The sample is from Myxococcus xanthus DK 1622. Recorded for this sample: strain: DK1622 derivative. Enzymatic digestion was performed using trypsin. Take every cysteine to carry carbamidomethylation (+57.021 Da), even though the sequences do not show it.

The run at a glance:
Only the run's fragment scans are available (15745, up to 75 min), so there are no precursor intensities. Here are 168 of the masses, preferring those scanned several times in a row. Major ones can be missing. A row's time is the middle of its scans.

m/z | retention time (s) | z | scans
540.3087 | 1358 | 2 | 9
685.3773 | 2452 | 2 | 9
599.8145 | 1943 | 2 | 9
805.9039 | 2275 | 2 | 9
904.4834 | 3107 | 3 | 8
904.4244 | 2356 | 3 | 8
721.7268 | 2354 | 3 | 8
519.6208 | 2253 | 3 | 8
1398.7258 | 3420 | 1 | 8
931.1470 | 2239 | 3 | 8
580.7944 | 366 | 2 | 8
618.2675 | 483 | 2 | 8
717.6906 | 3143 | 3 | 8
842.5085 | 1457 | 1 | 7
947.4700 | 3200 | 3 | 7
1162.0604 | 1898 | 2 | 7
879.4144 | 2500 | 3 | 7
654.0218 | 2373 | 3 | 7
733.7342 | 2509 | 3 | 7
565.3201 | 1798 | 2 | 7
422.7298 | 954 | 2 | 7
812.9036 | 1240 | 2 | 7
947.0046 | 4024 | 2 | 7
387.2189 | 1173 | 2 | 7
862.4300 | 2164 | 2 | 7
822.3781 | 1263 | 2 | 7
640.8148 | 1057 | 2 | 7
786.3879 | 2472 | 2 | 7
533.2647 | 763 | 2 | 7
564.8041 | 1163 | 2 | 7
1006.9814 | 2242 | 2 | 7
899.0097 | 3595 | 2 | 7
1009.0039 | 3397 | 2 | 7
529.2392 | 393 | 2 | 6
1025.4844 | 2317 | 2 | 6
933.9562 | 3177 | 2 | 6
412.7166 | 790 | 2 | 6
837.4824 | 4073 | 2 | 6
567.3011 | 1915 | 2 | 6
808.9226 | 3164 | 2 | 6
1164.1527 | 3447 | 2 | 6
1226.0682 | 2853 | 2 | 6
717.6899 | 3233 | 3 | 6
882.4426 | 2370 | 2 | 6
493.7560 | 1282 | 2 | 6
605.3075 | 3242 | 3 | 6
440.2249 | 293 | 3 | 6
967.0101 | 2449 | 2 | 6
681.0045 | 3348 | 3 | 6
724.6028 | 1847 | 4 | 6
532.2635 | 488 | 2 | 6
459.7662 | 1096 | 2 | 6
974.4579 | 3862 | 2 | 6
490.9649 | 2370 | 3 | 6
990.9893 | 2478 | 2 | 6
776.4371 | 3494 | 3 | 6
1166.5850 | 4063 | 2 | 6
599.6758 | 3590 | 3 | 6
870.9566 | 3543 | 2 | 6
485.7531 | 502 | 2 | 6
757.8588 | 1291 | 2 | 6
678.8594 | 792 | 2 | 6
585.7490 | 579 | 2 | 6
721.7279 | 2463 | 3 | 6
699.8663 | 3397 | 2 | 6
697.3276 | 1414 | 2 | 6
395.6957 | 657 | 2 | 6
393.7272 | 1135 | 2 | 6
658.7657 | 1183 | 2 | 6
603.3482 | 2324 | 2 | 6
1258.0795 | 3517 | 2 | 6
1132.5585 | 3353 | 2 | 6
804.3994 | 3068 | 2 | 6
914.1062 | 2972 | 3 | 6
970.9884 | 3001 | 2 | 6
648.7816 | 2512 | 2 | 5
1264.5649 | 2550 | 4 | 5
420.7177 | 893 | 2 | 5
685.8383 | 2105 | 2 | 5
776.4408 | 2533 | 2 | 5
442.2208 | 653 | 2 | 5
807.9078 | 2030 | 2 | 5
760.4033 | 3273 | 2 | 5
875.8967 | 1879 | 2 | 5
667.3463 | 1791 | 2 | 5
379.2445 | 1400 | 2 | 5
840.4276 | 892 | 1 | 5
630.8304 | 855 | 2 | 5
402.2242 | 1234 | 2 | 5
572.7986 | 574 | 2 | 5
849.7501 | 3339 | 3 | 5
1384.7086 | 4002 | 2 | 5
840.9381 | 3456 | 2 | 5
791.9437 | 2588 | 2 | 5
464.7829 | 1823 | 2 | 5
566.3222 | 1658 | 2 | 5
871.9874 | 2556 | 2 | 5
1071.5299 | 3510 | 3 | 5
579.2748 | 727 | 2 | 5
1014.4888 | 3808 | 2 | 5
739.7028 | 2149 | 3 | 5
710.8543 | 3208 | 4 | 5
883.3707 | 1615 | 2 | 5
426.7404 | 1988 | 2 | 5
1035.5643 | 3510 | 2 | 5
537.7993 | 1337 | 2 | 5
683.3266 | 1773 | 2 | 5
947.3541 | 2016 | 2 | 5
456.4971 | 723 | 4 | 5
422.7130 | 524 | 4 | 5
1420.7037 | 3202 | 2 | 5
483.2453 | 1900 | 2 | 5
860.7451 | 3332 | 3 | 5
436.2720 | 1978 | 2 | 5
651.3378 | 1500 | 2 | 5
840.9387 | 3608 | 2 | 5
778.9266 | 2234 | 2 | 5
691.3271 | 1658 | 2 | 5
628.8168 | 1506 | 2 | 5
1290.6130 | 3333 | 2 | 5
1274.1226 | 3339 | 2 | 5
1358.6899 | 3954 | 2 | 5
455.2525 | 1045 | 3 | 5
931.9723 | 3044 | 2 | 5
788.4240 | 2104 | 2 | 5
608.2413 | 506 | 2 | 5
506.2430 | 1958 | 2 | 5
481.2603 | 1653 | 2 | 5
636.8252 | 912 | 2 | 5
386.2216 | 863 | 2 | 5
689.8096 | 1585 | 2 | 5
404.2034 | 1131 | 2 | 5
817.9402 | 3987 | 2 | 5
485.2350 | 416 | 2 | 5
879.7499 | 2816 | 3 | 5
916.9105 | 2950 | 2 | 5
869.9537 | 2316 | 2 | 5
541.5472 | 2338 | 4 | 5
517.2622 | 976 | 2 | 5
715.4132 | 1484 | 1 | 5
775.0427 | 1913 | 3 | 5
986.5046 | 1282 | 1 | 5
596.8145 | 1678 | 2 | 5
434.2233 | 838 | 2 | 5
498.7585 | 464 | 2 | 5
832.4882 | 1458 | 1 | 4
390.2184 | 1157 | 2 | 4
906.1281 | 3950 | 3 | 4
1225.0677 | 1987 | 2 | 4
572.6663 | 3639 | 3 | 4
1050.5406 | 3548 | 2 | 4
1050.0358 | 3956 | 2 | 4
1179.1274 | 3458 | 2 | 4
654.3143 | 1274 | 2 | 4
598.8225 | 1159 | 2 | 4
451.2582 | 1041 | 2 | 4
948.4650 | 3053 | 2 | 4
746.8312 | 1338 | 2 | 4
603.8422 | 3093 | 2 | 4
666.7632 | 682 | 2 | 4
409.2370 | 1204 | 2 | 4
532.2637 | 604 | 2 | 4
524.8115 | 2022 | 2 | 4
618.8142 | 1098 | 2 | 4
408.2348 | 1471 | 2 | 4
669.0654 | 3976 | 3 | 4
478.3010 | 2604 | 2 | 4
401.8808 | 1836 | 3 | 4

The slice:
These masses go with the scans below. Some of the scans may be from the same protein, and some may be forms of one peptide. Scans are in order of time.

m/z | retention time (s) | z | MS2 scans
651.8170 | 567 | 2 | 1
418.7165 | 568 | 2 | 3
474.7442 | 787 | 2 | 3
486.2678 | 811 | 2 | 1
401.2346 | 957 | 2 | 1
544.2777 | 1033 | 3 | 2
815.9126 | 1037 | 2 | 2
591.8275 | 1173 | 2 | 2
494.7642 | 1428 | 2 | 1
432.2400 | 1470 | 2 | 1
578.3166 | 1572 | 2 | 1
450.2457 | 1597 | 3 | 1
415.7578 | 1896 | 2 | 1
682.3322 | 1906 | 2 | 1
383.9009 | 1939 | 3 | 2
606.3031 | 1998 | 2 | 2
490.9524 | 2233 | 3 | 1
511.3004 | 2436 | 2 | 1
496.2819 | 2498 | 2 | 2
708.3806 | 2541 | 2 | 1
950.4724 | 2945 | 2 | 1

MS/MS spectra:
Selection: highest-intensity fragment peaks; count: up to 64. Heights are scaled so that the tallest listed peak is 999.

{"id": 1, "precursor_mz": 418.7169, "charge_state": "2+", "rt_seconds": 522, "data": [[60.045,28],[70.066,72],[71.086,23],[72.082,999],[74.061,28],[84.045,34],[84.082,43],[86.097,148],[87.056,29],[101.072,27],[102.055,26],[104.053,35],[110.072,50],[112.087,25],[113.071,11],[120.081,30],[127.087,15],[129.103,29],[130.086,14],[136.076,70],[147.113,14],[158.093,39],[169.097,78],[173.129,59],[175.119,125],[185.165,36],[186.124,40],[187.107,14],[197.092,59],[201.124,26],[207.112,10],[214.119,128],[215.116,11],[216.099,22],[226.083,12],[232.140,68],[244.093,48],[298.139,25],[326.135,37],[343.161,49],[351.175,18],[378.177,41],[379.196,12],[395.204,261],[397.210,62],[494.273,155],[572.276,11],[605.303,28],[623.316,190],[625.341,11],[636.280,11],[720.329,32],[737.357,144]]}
Top candidate: VNEVYGR (0.99)
From: Protein DfrA (dfrA, O52178)
Peak annotations: 175.119 is y1, 232.140 is y2, 395.204 is y3, 494.273 is y4, 623.316 is y5, 737.357 is y6, 214.119 is b2, 343.161 is b3, 158.093 is y1-NH3, 215.116 is y2-NH3, 378.177 is y3-NH3, 720.329 is y6-NH3, 197.092 is b2-NH3, 326.135 is b3-NH3, 186.124 is a2, 216.099 is NE-CO internal, 226.083 is NE-H2O internal, 244.093 is NE internal, 72.082 is Imm-V, 84.045 is Imm-E-H2O, 87.056 is Imm-N, 102.055 is Imm-E, 112.087 is Imm-R-NH3, 136.076 is Imm-Y

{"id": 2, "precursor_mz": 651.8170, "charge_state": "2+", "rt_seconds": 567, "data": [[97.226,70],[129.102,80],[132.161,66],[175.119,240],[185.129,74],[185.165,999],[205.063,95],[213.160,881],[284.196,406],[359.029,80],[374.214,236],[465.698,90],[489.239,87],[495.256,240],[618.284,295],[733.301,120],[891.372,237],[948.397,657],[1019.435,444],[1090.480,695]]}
Top candidate: VLAAGGTDEDAQR (0.99)
From: histidine kinase (todK, Q1CX03)
Peak annotations: 175.119 is y1, 374.214 is y3, 489.239 is y4, 618.284 is y5, 733.301 is y6, 891.372 is y8, 948.397 is y9, 1019.435 is y10, 1090.480 is y11, 213.160 is b2, 284.196 is b3, 465.698 is y9-H2O²⁺, 185.165 is a2, 185.129 is LA internal

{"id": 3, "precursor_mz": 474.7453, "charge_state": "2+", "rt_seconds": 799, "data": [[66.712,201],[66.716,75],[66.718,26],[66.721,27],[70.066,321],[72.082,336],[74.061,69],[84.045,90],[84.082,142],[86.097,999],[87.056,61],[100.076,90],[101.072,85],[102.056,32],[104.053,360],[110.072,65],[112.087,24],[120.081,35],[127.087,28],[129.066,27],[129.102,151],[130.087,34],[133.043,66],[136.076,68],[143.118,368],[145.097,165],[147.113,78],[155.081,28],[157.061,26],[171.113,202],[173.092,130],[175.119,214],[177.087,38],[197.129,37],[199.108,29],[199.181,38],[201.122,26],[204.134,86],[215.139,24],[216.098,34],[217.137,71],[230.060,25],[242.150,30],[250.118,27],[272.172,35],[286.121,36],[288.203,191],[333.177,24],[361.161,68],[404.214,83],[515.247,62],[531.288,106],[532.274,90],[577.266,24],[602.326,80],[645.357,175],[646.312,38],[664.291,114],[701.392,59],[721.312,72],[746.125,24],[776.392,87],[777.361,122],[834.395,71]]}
Top candidate: ATMLQAEGK (0.99)
From: Protein QmcA (MXAN_3984, Q1D5A9)
Peak annotations: 147.113 is y1, 204.134 is y2, 333.177 is y3, 404.214 is y4, 532.274 is y5, 645.357 is y6, 776.392 is y7, 173.092 is b2, 129.102 is y1-H2O, 130.087 is y1-NH3, 515.247 is y5-NH3, 155.081 is b2-H2O, 286.121 is b3-H2O, 145.097 is a2, 74.061 is Imm-T, 84.045 is Imm-E-H2O, 84.082 is Imm-K-NH3, 86.097 is Imm-L/I, 101.072 is Imm-Q, 102.056 is Imm-E, 104.053 is Imm-M

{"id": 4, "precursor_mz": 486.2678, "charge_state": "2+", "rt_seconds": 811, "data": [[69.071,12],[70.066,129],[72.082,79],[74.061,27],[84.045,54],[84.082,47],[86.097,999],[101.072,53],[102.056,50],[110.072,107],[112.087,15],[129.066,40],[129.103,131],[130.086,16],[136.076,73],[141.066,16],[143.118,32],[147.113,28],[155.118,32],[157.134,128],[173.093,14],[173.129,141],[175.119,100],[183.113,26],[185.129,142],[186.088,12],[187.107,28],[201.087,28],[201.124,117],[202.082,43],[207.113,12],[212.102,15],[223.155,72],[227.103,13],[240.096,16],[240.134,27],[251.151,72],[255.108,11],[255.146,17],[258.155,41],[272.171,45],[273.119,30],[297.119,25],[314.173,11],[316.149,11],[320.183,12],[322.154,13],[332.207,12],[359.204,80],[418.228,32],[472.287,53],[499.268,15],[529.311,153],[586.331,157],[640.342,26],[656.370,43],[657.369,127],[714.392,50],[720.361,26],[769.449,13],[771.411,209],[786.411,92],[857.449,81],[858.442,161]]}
Top candidate: LSGGAGGPSLR (0.99)
From: Lipoprotein (MXAN_2215, Q1DA87)
Peak annotations: 175.119 is y1, 472.287 is y4, 529.311 is y5, 586.331 is y6, 657.369 is y7, 714.392 is y8, 771.411 is y9, 858.442 is y10, 201.124 is b2, 640.342 is y7-NH3, 320.183 is y7-H2O²⁺, 183.113 is b2-H2O, 240.134 is b3-H2O, 173.129 is a2, 101.072 is GA-CO internal, 129.066 is GA internal, 186.088 is GGA internal, 202.082 is SGG internal, 212.102 is GGP internal, 273.119 is SGGA internal, 70.066 is Imm-P, 86.097 is Imm-L/I, 112.087 is Imm-R-NH3

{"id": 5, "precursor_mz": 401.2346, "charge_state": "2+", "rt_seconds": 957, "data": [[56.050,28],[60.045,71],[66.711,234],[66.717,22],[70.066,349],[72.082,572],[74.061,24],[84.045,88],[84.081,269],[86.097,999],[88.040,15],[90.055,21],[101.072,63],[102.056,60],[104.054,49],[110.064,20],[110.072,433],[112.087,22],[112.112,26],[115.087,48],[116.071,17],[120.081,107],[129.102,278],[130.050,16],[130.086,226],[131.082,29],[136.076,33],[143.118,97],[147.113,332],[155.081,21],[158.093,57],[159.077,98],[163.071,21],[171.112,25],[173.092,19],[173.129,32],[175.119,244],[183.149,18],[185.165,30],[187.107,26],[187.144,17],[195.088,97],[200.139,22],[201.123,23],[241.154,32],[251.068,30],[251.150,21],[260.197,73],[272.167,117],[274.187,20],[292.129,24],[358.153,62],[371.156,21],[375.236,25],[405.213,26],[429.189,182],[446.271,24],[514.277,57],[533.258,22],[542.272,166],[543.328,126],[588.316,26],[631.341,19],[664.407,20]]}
Top candidate: HGYAILK (0.99)
From: Aminomethyltransferase (gcvT, Q1D7X4)
Peak annotations: 147.113 is y1, 260.197 is y2, 664.407 is y6, 195.088 is b2, 358.153 is b3, 429.189 is b4, 542.272 is b5, 129.102 is y1-H2O, 130.086 is y1-NH3, 514.277 is a5, 292.129 is GYA internal, 405.213 is GYAI internal, 84.081 is Imm-K-NH3, 86.097 is Imm-L/I, 110.072 is Imm-H, 136.076 is Imm-Y

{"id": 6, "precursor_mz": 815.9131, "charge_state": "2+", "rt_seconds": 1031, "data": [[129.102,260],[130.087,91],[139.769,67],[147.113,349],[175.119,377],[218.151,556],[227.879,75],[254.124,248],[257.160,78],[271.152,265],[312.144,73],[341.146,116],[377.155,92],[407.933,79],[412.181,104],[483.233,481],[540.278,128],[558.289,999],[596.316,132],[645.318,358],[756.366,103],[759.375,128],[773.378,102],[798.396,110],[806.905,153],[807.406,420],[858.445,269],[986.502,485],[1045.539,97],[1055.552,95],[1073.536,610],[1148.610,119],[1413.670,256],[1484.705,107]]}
Top candidate: NRPDIYVQSPGGEAK (0.99)
From: Tol-Pal system protein TolB (tolB, Q1D0D0)
Peak annotations: 147.113 is y1, 218.151 is y2, 558.289 is y6, 645.318 is y7, 773.378 is y8, 1148.610 is y11, 271.152 is b2, 483.233 is b4, 596.316 is b5, 759.375 is b6, 858.445 is b7, 986.502 is b8, 1073.536 is b9, 1413.670 is b13, 1484.705 is b14, 129.102 is y1-H2O, 130.087 is y1-NH3, 540.278 is y6-H2O, 254.124 is b2-NH3, 1045.539 is a9, 806.905 is precursor-H2O²⁺, 807.406 is precursor-NH3²⁺, 341.146 is PGGE internal, 412.181 is PGGEA internal

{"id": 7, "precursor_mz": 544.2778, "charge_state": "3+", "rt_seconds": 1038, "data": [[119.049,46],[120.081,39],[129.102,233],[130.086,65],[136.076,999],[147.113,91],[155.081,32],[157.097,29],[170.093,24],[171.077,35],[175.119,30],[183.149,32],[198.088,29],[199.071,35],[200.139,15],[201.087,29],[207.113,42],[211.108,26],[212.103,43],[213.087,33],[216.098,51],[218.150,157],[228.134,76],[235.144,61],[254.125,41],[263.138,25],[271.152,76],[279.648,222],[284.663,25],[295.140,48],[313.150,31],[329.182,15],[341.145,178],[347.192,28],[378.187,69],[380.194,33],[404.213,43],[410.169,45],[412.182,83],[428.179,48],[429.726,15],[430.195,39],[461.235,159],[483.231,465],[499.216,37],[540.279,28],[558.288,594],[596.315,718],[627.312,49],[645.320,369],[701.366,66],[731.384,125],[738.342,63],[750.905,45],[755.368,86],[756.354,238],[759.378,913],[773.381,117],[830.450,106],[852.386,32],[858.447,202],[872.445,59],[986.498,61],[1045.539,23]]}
Same neutral mass as scan 6, in a different charge state and at about the same time. The peaks in common include that scan's b6, b7, b8, y1, y2, y6, y7 and y8.
Top candidate: NRPDIYVQSPGGEAK (0.99)
From: Tol-Pal system protein TolB (tolB, Q1D0D0)
Peak annotations: 147.113 is y1, 218.150 is y2, 347.192 is y3, 404.213 is y4, 461.235 is y5, 558.288 is y6, 279.648 is y6²⁺, 645.320 is y7, 773.381 is y8, 872.445 is y9, 271.152 is b2, 483.231 is b4, 596.315 is b5, 759.378 is b6, 380.194 is b6²⁺, 858.447 is b7, 429.726 is b7²⁺, 986.498 is b8, 129.102 is y1-H2O, 130.086 is y1-NH3, 200.139 is y2-H2O, 329.182 is y3-H2O, 540.279 is y6-H2O, 627.312 is y7-H2O, 755.368 is y8-H2O, 756.354 is y8-NH3, 378.187 is y8-H2O²⁺, 254.125 is b2-NH3, 731.384 is a6, 830.450 is a7, 155.081 is PG internal, 198.088 is QS-H2O internal, 201.087 is EA internal, 212.103 is PGG internal, 213.087 is PD internal, 216.098 is QS internal, 228.134 is VQ internal, 235.144 is YV-CO internal, 263.138 is YV internal, 295.140 is QSP-H2O internal, 313.150 is QSP internal, 341.145 is PGGE internal, 412.182 is PGGEA internal, 136.076 is Imm-Y

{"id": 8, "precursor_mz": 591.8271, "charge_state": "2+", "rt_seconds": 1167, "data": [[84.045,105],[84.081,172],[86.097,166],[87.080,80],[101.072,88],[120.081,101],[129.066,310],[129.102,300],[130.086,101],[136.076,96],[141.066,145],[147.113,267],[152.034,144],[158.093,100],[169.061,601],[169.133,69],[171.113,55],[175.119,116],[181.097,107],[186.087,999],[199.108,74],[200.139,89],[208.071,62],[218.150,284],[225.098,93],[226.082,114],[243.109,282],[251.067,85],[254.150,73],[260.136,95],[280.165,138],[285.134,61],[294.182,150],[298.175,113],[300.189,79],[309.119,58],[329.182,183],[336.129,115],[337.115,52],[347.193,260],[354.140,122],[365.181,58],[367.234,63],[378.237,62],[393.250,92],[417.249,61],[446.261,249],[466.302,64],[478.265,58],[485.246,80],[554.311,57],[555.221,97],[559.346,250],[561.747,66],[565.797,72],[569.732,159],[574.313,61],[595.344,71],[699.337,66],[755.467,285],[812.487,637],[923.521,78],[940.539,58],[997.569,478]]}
Top candidate: GQGQGPVLVEAK (0.99)
From: DUF2914 domain-containing protein (MXAN_0703, Q1DEF2)
Peak annotations: 147.113 is y1, 218.150 is y2, 347.193 is y3, 446.261 is y4, 559.346 is y5, 755.467 is y7, 378.237 is y7²⁺, 812.487 is y8, 940.539 is y9, 997.569 is y10, 186.087 is b2, 243.109 is b3, 129.102 is y1-H2O, 130.086 is y1-NH3, 200.139 is y2-H2O, 329.182 is y3-H2O, 923.521 is y9-NH3, 554.311 is y11-H2O²⁺, 169.061 is b2-NH3, 225.098 is b3-H2O, 226.082 is b3-NH3, 354.140 is b4-NH3, 158.093 is a2, 254.150 is GPV internal, 367.234 is GPVL internal, 84.045 is Imm-E-H2O, 84.081 is Imm-K-NH3, 86.097 is Imm-L/I, 101.072 is Imm-Q

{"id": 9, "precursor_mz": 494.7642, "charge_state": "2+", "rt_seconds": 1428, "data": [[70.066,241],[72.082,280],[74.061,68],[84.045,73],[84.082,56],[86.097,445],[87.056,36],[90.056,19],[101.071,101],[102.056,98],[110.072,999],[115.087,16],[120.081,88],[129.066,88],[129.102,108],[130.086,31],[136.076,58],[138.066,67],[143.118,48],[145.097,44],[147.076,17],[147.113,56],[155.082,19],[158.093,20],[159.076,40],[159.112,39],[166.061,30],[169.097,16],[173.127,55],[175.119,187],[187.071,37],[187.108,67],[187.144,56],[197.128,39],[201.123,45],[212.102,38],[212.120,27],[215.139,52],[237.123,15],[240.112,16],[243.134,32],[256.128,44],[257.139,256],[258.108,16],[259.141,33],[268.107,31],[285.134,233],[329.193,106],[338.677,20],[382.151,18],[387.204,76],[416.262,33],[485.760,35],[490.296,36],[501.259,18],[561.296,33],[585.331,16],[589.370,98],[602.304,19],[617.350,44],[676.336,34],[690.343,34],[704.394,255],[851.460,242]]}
Top candidate: HFDVTLTR (0.99)
From: Lipoprotein (MXAN_2215, Q1DA87)
Peak annotations: 175.119 is y1, 490.296 is y4, 589.370 is y5, 704.394 is y6, 851.460 is y7, 285.134 is b2, 158.093 is y1-NH3, 259.141 is y2-NH3, 382.151 is b3-H2O, 257.139 is a2, 485.760 is precursor-H2O²⁺, 173.127 is VT-CO internal, 187.144 is TL-CO internal, 197.128 is TL-H2O internal, 201.123 is VT internal, 215.139 is TL internal, 72.082 is Imm-V, 74.061 is Imm-T, 86.097 is Imm-L/I, 110.072 is Imm-H, 120.081 is Imm-F

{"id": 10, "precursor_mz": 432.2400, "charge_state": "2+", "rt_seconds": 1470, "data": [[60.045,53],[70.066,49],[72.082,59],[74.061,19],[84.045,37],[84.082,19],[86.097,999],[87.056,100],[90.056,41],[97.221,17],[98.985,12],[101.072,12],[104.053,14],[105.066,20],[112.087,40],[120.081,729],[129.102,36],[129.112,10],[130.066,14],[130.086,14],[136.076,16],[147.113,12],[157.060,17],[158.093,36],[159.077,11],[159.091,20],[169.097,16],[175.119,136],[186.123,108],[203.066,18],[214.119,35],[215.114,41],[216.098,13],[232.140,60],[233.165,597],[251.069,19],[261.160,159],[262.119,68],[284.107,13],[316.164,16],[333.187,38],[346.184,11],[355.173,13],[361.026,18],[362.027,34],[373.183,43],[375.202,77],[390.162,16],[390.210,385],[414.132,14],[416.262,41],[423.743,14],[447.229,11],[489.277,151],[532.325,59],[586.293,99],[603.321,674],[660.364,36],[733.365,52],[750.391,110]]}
Top candidate: LFNVGTGR (0.99)
From: Tol-Pal system protein TolB (tolB, Q1D0D0)
Peak annotations: 175.119 is y1, 232.140 is y2, 333.187 is y3, 390.210 is y4, 489.277 is y5, 603.321 is y6, 750.391 is y7, 261.160 is b2, 375.202 is b3, 158.093 is y1-NH3, 215.114 is y2-NH3, 316.164 is y3-NH3, 373.183 is y4-NH3, 586.293 is y6-NH3, 733.365 is y7-NH3, 233.165 is a2, 159.077 is GT internal, 186.123 is NV-CO internal, 214.119 is NV internal, 216.098 is GTG internal, 262.119 is FN internal, 72.082 is Imm-V, 74.061 is Imm-T, 86.097 is Imm-L/I, 87.056 is Imm-N, 112.087 is Imm-R-NH3, 120.081 is Imm-F, 129.112 is Imm-R

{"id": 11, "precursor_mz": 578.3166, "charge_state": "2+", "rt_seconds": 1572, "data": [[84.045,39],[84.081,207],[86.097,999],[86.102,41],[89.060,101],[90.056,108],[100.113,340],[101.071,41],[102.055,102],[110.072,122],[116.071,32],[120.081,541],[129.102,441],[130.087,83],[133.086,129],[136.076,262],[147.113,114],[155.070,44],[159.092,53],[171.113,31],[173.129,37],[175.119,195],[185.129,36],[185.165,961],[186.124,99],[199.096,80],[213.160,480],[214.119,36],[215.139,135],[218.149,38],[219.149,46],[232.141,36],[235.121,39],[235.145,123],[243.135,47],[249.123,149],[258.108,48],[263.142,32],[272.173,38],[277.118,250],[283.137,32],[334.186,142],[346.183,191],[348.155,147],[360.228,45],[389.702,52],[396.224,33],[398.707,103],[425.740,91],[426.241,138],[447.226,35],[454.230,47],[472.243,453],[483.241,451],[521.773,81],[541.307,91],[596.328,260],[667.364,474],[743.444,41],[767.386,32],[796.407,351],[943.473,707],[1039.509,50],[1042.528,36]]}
Top candidate: LVFEAIHNGR (0.99)
From: Protein QmcA (MXAN_3984, Q1D5A9)
Peak annotations: 175.119 is y1, 232.141 is y2, 346.183 is y3, 483.241 is y4, 596.328 is y5, 667.364 is y6, 334.186 is y6²⁺, 796.407 is y7, 398.707 is y7²⁺, 943.473 is y8, 472.243 is y8²⁺, 521.773 is y9²⁺, 213.160 is b2, 360.228 is b3, 389.702 is y7-H2O²⁺, 185.165 is a2, 185.129 is AI internal, 249.123 is FE-CO internal, 277.118 is FE internal, 348.155 is FEA internal, 447.226 is VFEA internal, 84.045 is Imm-E-H2O, 86.097 is Imm-L/I, 102.055 is Imm-E, 110.072 is Imm-H, 120.081 is Imm-F

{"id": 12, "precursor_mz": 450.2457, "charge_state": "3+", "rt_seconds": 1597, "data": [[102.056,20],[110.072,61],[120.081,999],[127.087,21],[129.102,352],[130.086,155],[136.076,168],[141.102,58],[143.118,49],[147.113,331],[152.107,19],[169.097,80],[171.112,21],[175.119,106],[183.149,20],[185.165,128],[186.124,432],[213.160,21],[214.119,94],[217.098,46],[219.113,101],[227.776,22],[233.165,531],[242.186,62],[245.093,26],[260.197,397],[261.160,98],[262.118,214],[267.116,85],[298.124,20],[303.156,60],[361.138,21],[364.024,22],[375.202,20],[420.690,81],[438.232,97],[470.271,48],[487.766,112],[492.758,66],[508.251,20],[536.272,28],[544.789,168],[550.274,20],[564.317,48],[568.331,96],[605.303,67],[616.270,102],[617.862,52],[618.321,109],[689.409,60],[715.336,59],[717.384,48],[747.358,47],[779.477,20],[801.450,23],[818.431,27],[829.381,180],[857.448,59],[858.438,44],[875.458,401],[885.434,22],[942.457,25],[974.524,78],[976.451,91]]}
Against scan 10, the neutral mass is about 485.25 Da heavier. Shared peaks include scan 10's b2 and b3. Moved by the same mass: scan 10's y2 to 717.384 (y6 here), y3 to 818.431 (y7 here), y4 to 875.458 (y8 here).
Top candidate: LFNVGTGREDLK (0.99)
From: Tol-Pal system protein TolB (tolB, Q1D0D0)
Peak annotations: 147.113 is y1, 260.197 is y2, 717.384 is y6, 818.431 is y7, 875.458 is y8, 438.232 is y8²⁺, 487.766 is y9²⁺, 544.789 is y10²⁺, 618.321 is y11²⁺, 261.160 is b2, 375.202 is b3, 129.102 is y1-H2O, 130.086 is y1-NH3, 242.186 is y2-H2O, 857.448 is y8-H2O, 858.438 is y8-NH3, 233.165 is a2, 186.124 is NV-CO internal, 214.119 is NV internal, 262.118 is FN internal, 102.056 is Imm-E, 120.081 is Imm-F

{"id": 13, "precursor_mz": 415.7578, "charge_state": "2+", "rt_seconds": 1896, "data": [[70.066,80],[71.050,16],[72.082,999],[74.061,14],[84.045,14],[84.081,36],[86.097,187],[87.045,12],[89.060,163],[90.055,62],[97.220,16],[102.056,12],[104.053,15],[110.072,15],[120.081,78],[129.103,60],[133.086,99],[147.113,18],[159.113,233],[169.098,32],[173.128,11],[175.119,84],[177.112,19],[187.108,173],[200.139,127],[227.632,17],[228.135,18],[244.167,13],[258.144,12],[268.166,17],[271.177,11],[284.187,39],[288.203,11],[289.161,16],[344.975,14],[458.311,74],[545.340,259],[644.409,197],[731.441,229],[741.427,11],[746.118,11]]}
Top candidate: VSVSGLIR (0.99)
From: Uncharacterized protein (MXAN_4211, Q1D4N7)
Peak annotations: 175.119 is y1, 288.203 is y2, 458.311 is y4, 545.340 is y5, 644.409 is y6, 731.441 is y7, 187.108 is b2, 271.177 is y2-NH3, 169.098 is b2-H2O, 268.166 is b3-H2O, 159.113 is a2, 258.144 is SGL internal, 72.082 is Imm-V, 86.097 is Imm-L/I

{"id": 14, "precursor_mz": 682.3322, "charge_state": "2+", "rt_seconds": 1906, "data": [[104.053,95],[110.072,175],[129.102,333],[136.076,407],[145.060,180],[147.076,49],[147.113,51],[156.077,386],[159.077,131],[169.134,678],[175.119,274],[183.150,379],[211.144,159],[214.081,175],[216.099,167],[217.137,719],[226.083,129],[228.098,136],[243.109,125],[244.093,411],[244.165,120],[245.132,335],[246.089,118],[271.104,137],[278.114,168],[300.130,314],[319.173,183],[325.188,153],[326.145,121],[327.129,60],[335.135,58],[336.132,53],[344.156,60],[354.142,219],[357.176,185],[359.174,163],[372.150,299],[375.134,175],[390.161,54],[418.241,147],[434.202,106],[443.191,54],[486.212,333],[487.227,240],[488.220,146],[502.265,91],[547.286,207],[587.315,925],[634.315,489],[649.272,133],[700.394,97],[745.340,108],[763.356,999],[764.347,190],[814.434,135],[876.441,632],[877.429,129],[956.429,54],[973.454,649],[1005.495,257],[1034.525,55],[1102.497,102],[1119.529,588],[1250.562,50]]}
Top candidate: LMNEIESEVSGR (0.99)
From: Biotin carboxyl carrier protein of acetyl-CoA carboxylase (accB, Q1D0B8)
Peak annotations: 175.119 is y1, 319.173 is y3, 418.241 is y4, 547.286 is y5, 634.315 is y6, 763.356 is y7, 876.441 is y8, 1005.495 is y9, 1119.529 is y10, 1250.562 is y11, 245.132 is b2, 359.174 is b3, 488.220 is b4, 745.340 is y7-H2O, 1102.497 is y10-NH3, 217.137 is a2, 357.176 is NEI internal, 375.134 is MNE internal, 104.053 is Imm-M

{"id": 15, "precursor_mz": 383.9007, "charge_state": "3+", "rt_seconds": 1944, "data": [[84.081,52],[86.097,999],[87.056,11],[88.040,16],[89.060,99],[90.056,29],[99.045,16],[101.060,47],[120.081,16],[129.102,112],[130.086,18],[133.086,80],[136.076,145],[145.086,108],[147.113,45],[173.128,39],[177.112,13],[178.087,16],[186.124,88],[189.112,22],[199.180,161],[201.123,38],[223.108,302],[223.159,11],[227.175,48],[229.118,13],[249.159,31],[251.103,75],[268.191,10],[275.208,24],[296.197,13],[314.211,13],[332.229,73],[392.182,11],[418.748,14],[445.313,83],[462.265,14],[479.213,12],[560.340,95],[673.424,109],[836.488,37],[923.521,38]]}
Top candidate: ILSYIDIGKK (0.99)
From: Aldehyde dehydrogenase family protein (MXAN_5040, Q1D2C8)
Peak annotations: 147.113 is y1, 275.208 is y2, 332.229 is y3, 445.313 is y4, 223.159 is y4²⁺, 560.340 is y5, 673.424 is y6, 836.488 is y7, 418.748 is y7²⁺, 923.521 is y8, 462.265 is y8²⁺, 227.175 is b2, 314.211 is b3, 129.102 is y1-H2O, 130.086 is y1-NH3, 296.197 is b3-H2O, 199.180 is a2, 173.128 is LS-CO internal, 186.124 is GK internal, 201.123 is LS internal, 223.108 is SY-CO internal, 229.118 is ID internal, 251.103 is SY internal, 392.182 is YID internal, 479.213 is SYID internal, 84.081 is Imm-K-NH3, 86.097 is Imm-L/I, 88.040 is Imm-D, 136.076 is Imm-Y

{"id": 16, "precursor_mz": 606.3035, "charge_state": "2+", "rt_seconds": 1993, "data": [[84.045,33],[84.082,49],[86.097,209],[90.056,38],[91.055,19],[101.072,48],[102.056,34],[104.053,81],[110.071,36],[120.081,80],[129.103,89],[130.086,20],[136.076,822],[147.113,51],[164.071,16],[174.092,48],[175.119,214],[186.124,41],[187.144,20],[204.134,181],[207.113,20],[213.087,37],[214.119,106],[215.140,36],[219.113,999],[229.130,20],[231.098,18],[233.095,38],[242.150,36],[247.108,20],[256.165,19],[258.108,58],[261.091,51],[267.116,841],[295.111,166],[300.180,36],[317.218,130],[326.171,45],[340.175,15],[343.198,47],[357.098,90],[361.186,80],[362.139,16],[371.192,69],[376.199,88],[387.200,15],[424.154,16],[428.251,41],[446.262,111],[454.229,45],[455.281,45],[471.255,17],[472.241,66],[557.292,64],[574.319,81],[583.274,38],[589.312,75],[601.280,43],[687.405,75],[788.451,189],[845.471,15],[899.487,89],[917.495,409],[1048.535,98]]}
Top candidate: YMETLQELGK (0.99)
From: Protein QmcA (MXAN_3984, Q1D5A9)
Peak annotations: 147.113 is y1, 204.134 is y2, 317.218 is y3, 446.262 is y4, 574.319 is y5, 687.405 is y6, 788.451 is y7, 917.495 is y8, 1048.535 is y9, 295.111 is b2, 424.154 is b3, 129.103 is y1-H2O, 130.086 is y1-NH3, 186.124 is y2-H2O, 428.251 is y4-H2O, 557.292 is y5-NH3, 899.487 is y8-H2O, 267.116 is a2, 187.144 is TL-CO internal, 213.087 is ET-H2O internal, 215.140 is TL internal, 231.098 is ET internal, 233.095 is ME-CO internal, 242.150 is LQ internal, 258.108 is QE internal, 261.091 is ME internal, 343.198 is TLQ internal, 362.139 is MET internal, 371.192 is LQE internal, 472.241 is ETLQ internal, 84.045 is Imm-E-H2O, 84.082 is Imm-K-NH3, 86.097 is Imm-L/I, 101.072 is Imm-Q, 102.056 is Imm-E, 104.053 is Imm-M, 136.076 is Imm-Y

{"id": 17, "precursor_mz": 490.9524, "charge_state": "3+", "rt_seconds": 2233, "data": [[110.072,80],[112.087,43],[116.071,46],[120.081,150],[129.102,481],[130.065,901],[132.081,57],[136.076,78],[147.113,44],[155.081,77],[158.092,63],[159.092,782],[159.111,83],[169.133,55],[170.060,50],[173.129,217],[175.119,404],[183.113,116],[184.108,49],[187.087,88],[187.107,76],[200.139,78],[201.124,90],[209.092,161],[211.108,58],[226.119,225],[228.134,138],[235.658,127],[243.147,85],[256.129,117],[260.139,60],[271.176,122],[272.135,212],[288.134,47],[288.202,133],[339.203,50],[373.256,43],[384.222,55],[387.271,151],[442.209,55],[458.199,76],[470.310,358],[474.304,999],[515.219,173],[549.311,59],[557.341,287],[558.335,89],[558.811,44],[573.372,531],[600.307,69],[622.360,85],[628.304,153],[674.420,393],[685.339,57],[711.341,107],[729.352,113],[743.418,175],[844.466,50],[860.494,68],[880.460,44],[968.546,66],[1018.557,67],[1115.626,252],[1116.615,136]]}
Top candidate: LNKPGTWTVSVLR (0.99)
From: DUF2914 domain-containing protein (MXAN_0703, Q1DEF2)
Peak annotations: 175.119 is y1, 288.202 is y2, 387.271 is y3, 474.304 is y4, 573.372 is y5, 674.420 is y6, 860.494 is y7, 1115.626 is y10, 622.360 is y11²⁺, 228.134 is b2, 158.092 is y1-NH3, 271.176 is y2-NH3, 549.311 is y10-H2O²⁺, 211.108 is b2-NH3, 339.203 is b3-NH3, 880.460 is b8-H2O, 200.139 is a2, 155.081 is PG internal, 159.111 is VS-CO internal, 173.129 is TV-CO internal, 183.113 is TV-H2O internal, 187.107 is VS internal, 201.124 is TV internal, 243.147 is NK internal, 256.129 is PGT internal, 260.139 is TW-CO internal, 288.134 is TW internal, 384.222 is KPGT internal, 442.209 is PGTW internal, 112.087 is Imm-R-NH3, 159.092 is Imm-W

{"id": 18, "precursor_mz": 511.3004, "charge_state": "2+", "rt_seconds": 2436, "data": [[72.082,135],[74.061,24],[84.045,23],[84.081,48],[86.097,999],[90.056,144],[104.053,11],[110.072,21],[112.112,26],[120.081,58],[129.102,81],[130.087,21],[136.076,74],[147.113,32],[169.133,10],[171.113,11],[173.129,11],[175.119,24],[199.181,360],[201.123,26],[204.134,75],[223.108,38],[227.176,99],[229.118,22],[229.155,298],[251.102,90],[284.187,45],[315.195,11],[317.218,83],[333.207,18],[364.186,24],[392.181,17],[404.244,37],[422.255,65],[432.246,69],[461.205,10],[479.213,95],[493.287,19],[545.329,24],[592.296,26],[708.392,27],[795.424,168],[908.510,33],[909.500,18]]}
Relative to scan 15, the neutral mass is about 128.09 Da lighter. Shared peaks include that scan's b2 and y1. Shifted by that mass: scan 15's y3 to 204.134 (y2 here), y4 to 317.218 (y3 here), y5 to 432.246 (y4 here), y6 to 545.329 (y5 here), y7 to 708.392 (y6 here).
Top candidate: ILSYIDIGK (0.99)
From: Aldehyde dehydrogenase family protein (MXAN_5040, Q1D2C8)
Peak annotations: 147.113 is y1, 204.134 is y2, 317.218 is y3, 432.246 is y4, 545.329 is y5, 708.392 is y6, 795.424 is y7, 908.510 is y8, 227.176 is b2, 129.102 is y1-H2O, 130.087 is y1-NH3, 199.181 is a2, 171.113 is IG internal, 173.129 is LS-CO internal, 201.123 is LS internal, 223.108 is SY-CO internal, 229.118 is ID internal, 251.102 is SY internal, 364.186 is LSY internal, 392.181 is YID internal, 479.213 is SYID internal, 84.081 is Imm-K-NH3, 86.097 is Imm-L/I, 136.076 is Imm-Y

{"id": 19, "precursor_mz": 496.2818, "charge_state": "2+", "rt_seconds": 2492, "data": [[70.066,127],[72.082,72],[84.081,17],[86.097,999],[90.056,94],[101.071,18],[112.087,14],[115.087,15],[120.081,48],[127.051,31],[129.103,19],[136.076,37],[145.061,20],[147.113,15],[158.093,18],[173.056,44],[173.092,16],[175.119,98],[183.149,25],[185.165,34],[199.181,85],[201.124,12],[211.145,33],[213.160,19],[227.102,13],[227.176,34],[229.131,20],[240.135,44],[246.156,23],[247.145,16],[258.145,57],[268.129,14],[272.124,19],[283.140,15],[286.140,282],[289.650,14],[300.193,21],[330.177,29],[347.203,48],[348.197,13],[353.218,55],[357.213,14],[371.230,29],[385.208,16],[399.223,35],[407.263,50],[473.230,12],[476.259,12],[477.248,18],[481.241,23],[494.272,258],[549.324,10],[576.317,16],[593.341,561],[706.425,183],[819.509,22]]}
Top candidate: GDLIVFTAR (0.99)
From: Tol-Pal system protein TolB (tolB, Q1D0D0)
Peak annotations: 175.119 is y1, 246.156 is y2, 347.203 is y3, 494.272 is y4, 593.341 is y5, 706.425 is y6, 819.509 is y7, 173.056 is b2, 286.140 is b3, 399.223 is b4, 158.093 is y1-NH3, 229.131 is y2-NH3, 330.177 is y3-NH3, 476.259 is y4-H2O, 477.248 is y4-NH3, 576.317 is y5-NH3, 268.129 is b3-H2O, 145.061 is a2, 258.145 is a3, 371.230 is a4, 173.092 is TA internal, 185.165 is IV-CO internal, 199.181 is LI-CO internal, 213.160 is IV internal, 227.176 is LI internal, 247.145 is VF internal, 72.082 is Imm-V, 86.097 is Imm-L/I, 112.087 is Imm-R-NH3, 120.081 is Imm-F

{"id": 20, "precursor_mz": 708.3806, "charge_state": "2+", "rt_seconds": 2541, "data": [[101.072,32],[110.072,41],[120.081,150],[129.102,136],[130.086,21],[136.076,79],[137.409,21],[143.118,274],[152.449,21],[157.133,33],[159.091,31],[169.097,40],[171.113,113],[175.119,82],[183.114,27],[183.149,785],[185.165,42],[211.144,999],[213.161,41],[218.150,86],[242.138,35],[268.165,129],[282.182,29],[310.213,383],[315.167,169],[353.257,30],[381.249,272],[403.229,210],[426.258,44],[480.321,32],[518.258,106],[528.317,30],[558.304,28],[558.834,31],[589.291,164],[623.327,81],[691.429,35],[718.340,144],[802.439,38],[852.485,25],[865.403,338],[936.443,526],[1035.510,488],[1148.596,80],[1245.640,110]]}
Top candidate: AVPLVAFEADGQAK (0.99)
From: Lipoprotein (MXAN_2215, Q1DA87)
Peak annotations: 218.150 is y2, 403.229 is y4, 518.258 is y5, 589.291 is y6, 718.340 is y7, 865.403 is y8, 936.443 is y9, 1035.510 is y10, 1148.596 is y11, 1245.640 is y12, 623.327 is y12²⁺, 171.113 is b2, 268.165 is b3, 381.249 is b4, 480.321 is b5, 129.102 is y1-H2O, 130.086 is y1-NH3, 143.118 is a2, 353.257 is a4, 183.149 is PL-CO internal, 185.165 is LV-CO internal, 211.144 is PL internal, 213.161 is LV internal, 310.213 is VPL internal, 528.317 is PLVAF internal, 101.072 is Imm-Q, 120.081 is Imm-F

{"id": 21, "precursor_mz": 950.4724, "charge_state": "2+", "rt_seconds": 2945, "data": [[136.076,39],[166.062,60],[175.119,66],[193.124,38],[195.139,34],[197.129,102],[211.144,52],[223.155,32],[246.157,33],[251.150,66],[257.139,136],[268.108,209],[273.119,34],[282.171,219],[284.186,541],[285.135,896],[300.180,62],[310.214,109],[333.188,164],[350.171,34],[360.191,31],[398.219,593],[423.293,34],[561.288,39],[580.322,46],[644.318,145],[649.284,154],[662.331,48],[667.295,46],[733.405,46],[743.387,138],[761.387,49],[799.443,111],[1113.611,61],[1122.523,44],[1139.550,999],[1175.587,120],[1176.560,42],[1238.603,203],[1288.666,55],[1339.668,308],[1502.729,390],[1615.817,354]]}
Top candidate: FHLYTVPGQVFYDASR (0.90)
From: Mutual gliding-motility protein MglA (mglA, Q1DB04)
Peak annotations: 175.119 is y1, 333.188 is y3, 1139.550 is y10, 1339.668 is y12, 1502.729 is y13, 1615.817 is y14, 285.135 is b2, 398.219 is b3, 561.288 is b4, 662.331 is b5, 1122.523 is y10-NH3, 644.318 is b5-H2O, 743.387 is b6-H2O, 257.139 is a2, 197.129 is VP internal, 223.155 is HL-CO internal, 251.150 is HL internal, 136.076 is Imm-Y

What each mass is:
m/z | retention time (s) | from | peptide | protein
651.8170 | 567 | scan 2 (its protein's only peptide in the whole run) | VLAAGGTDEDAQR | todK (rests on one peptide)
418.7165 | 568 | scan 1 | VNEVYGR | dfrA
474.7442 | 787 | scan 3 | ATMLQAEGK | Protein QmcA (Q1D5A9)
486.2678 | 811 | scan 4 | LSGGAGGPSLR | Lipoprotein (Q1DA87)
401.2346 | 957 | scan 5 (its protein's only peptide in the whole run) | HGYAILK | gcvT (rests on one peptide)
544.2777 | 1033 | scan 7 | NRPDIYVQSPGGEAK | tolB
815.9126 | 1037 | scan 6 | NRPDIYVQSPGGEAK | tolB
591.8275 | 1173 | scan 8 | GQGQGPVLVEAK | DUF2914 domain-containing protein (Q1DEF2)
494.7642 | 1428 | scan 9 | HFDVTLTR | Lipoprotein (Q1DA87)
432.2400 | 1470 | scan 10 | LFNVGTGR | tolB
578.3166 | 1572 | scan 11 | LVFEAIHNGR | Protein QmcA (Q1D5A9)
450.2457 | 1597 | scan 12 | LFNVGTGREDLK | tolB
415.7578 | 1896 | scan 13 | VSVSGLIR | Uncharacterized protein (Q1D4N7)
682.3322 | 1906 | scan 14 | LMNEIESEVSGR | accB
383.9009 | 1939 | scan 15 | ILSYIDIGKK | Aldehyde dehydrogenase family protein (Q1D2C8)
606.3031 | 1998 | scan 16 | YMETLQELGK | Protein QmcA (Q1D5A9)
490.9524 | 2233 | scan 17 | LNKPGTWTVSVLR | DUF2914 domain-containing protein (Q1DEF2)
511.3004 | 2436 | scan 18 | ILSYIDIGK | Aldehyde dehydrogenase family protein (Q1D2C8)
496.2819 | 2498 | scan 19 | GDLIVFTAR | tolB
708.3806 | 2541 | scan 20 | AVPLVAFEADGQAK | Lipoprotein (Q1DA87)
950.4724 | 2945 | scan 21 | FHLYTVPGQVFYDASR | mglA

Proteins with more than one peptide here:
- Scans 3, 11 and 16: 3 peptides of Protein QmcA (MXAN_3984, Q1D5A9). These scans cover residues 243-251, 257-266 and 276-285 of its 368 residues.
- Scans 4, 9 and 20: 3 peptides of Lipoprotein (MXAN_2215, Q1DA87). These scans cover residues 286-299, 381-388 and 434-444 of its 505 residues.
- Scans 6, 7, 10, 12 and 19: 4 peptides of Tol-Pal system protein TolB (tolB, Q1D0D0). These scans cover residues 120-131, 218-232 and 339-347 of its 431 residues.
- Scans 8 and 17: 2 peptides of DUF2914 domain-containing protein (MXAN_0703, Q1DEF2). These scans cover residues 50-61 and 141-153 of its 166 residues.
- Scans 15 and 18: 2 peptides of Aldehyde dehydrogenase family protein (MXAN_5040, Q1D2C8). These scans cover residues 352-361 of its 506 residues.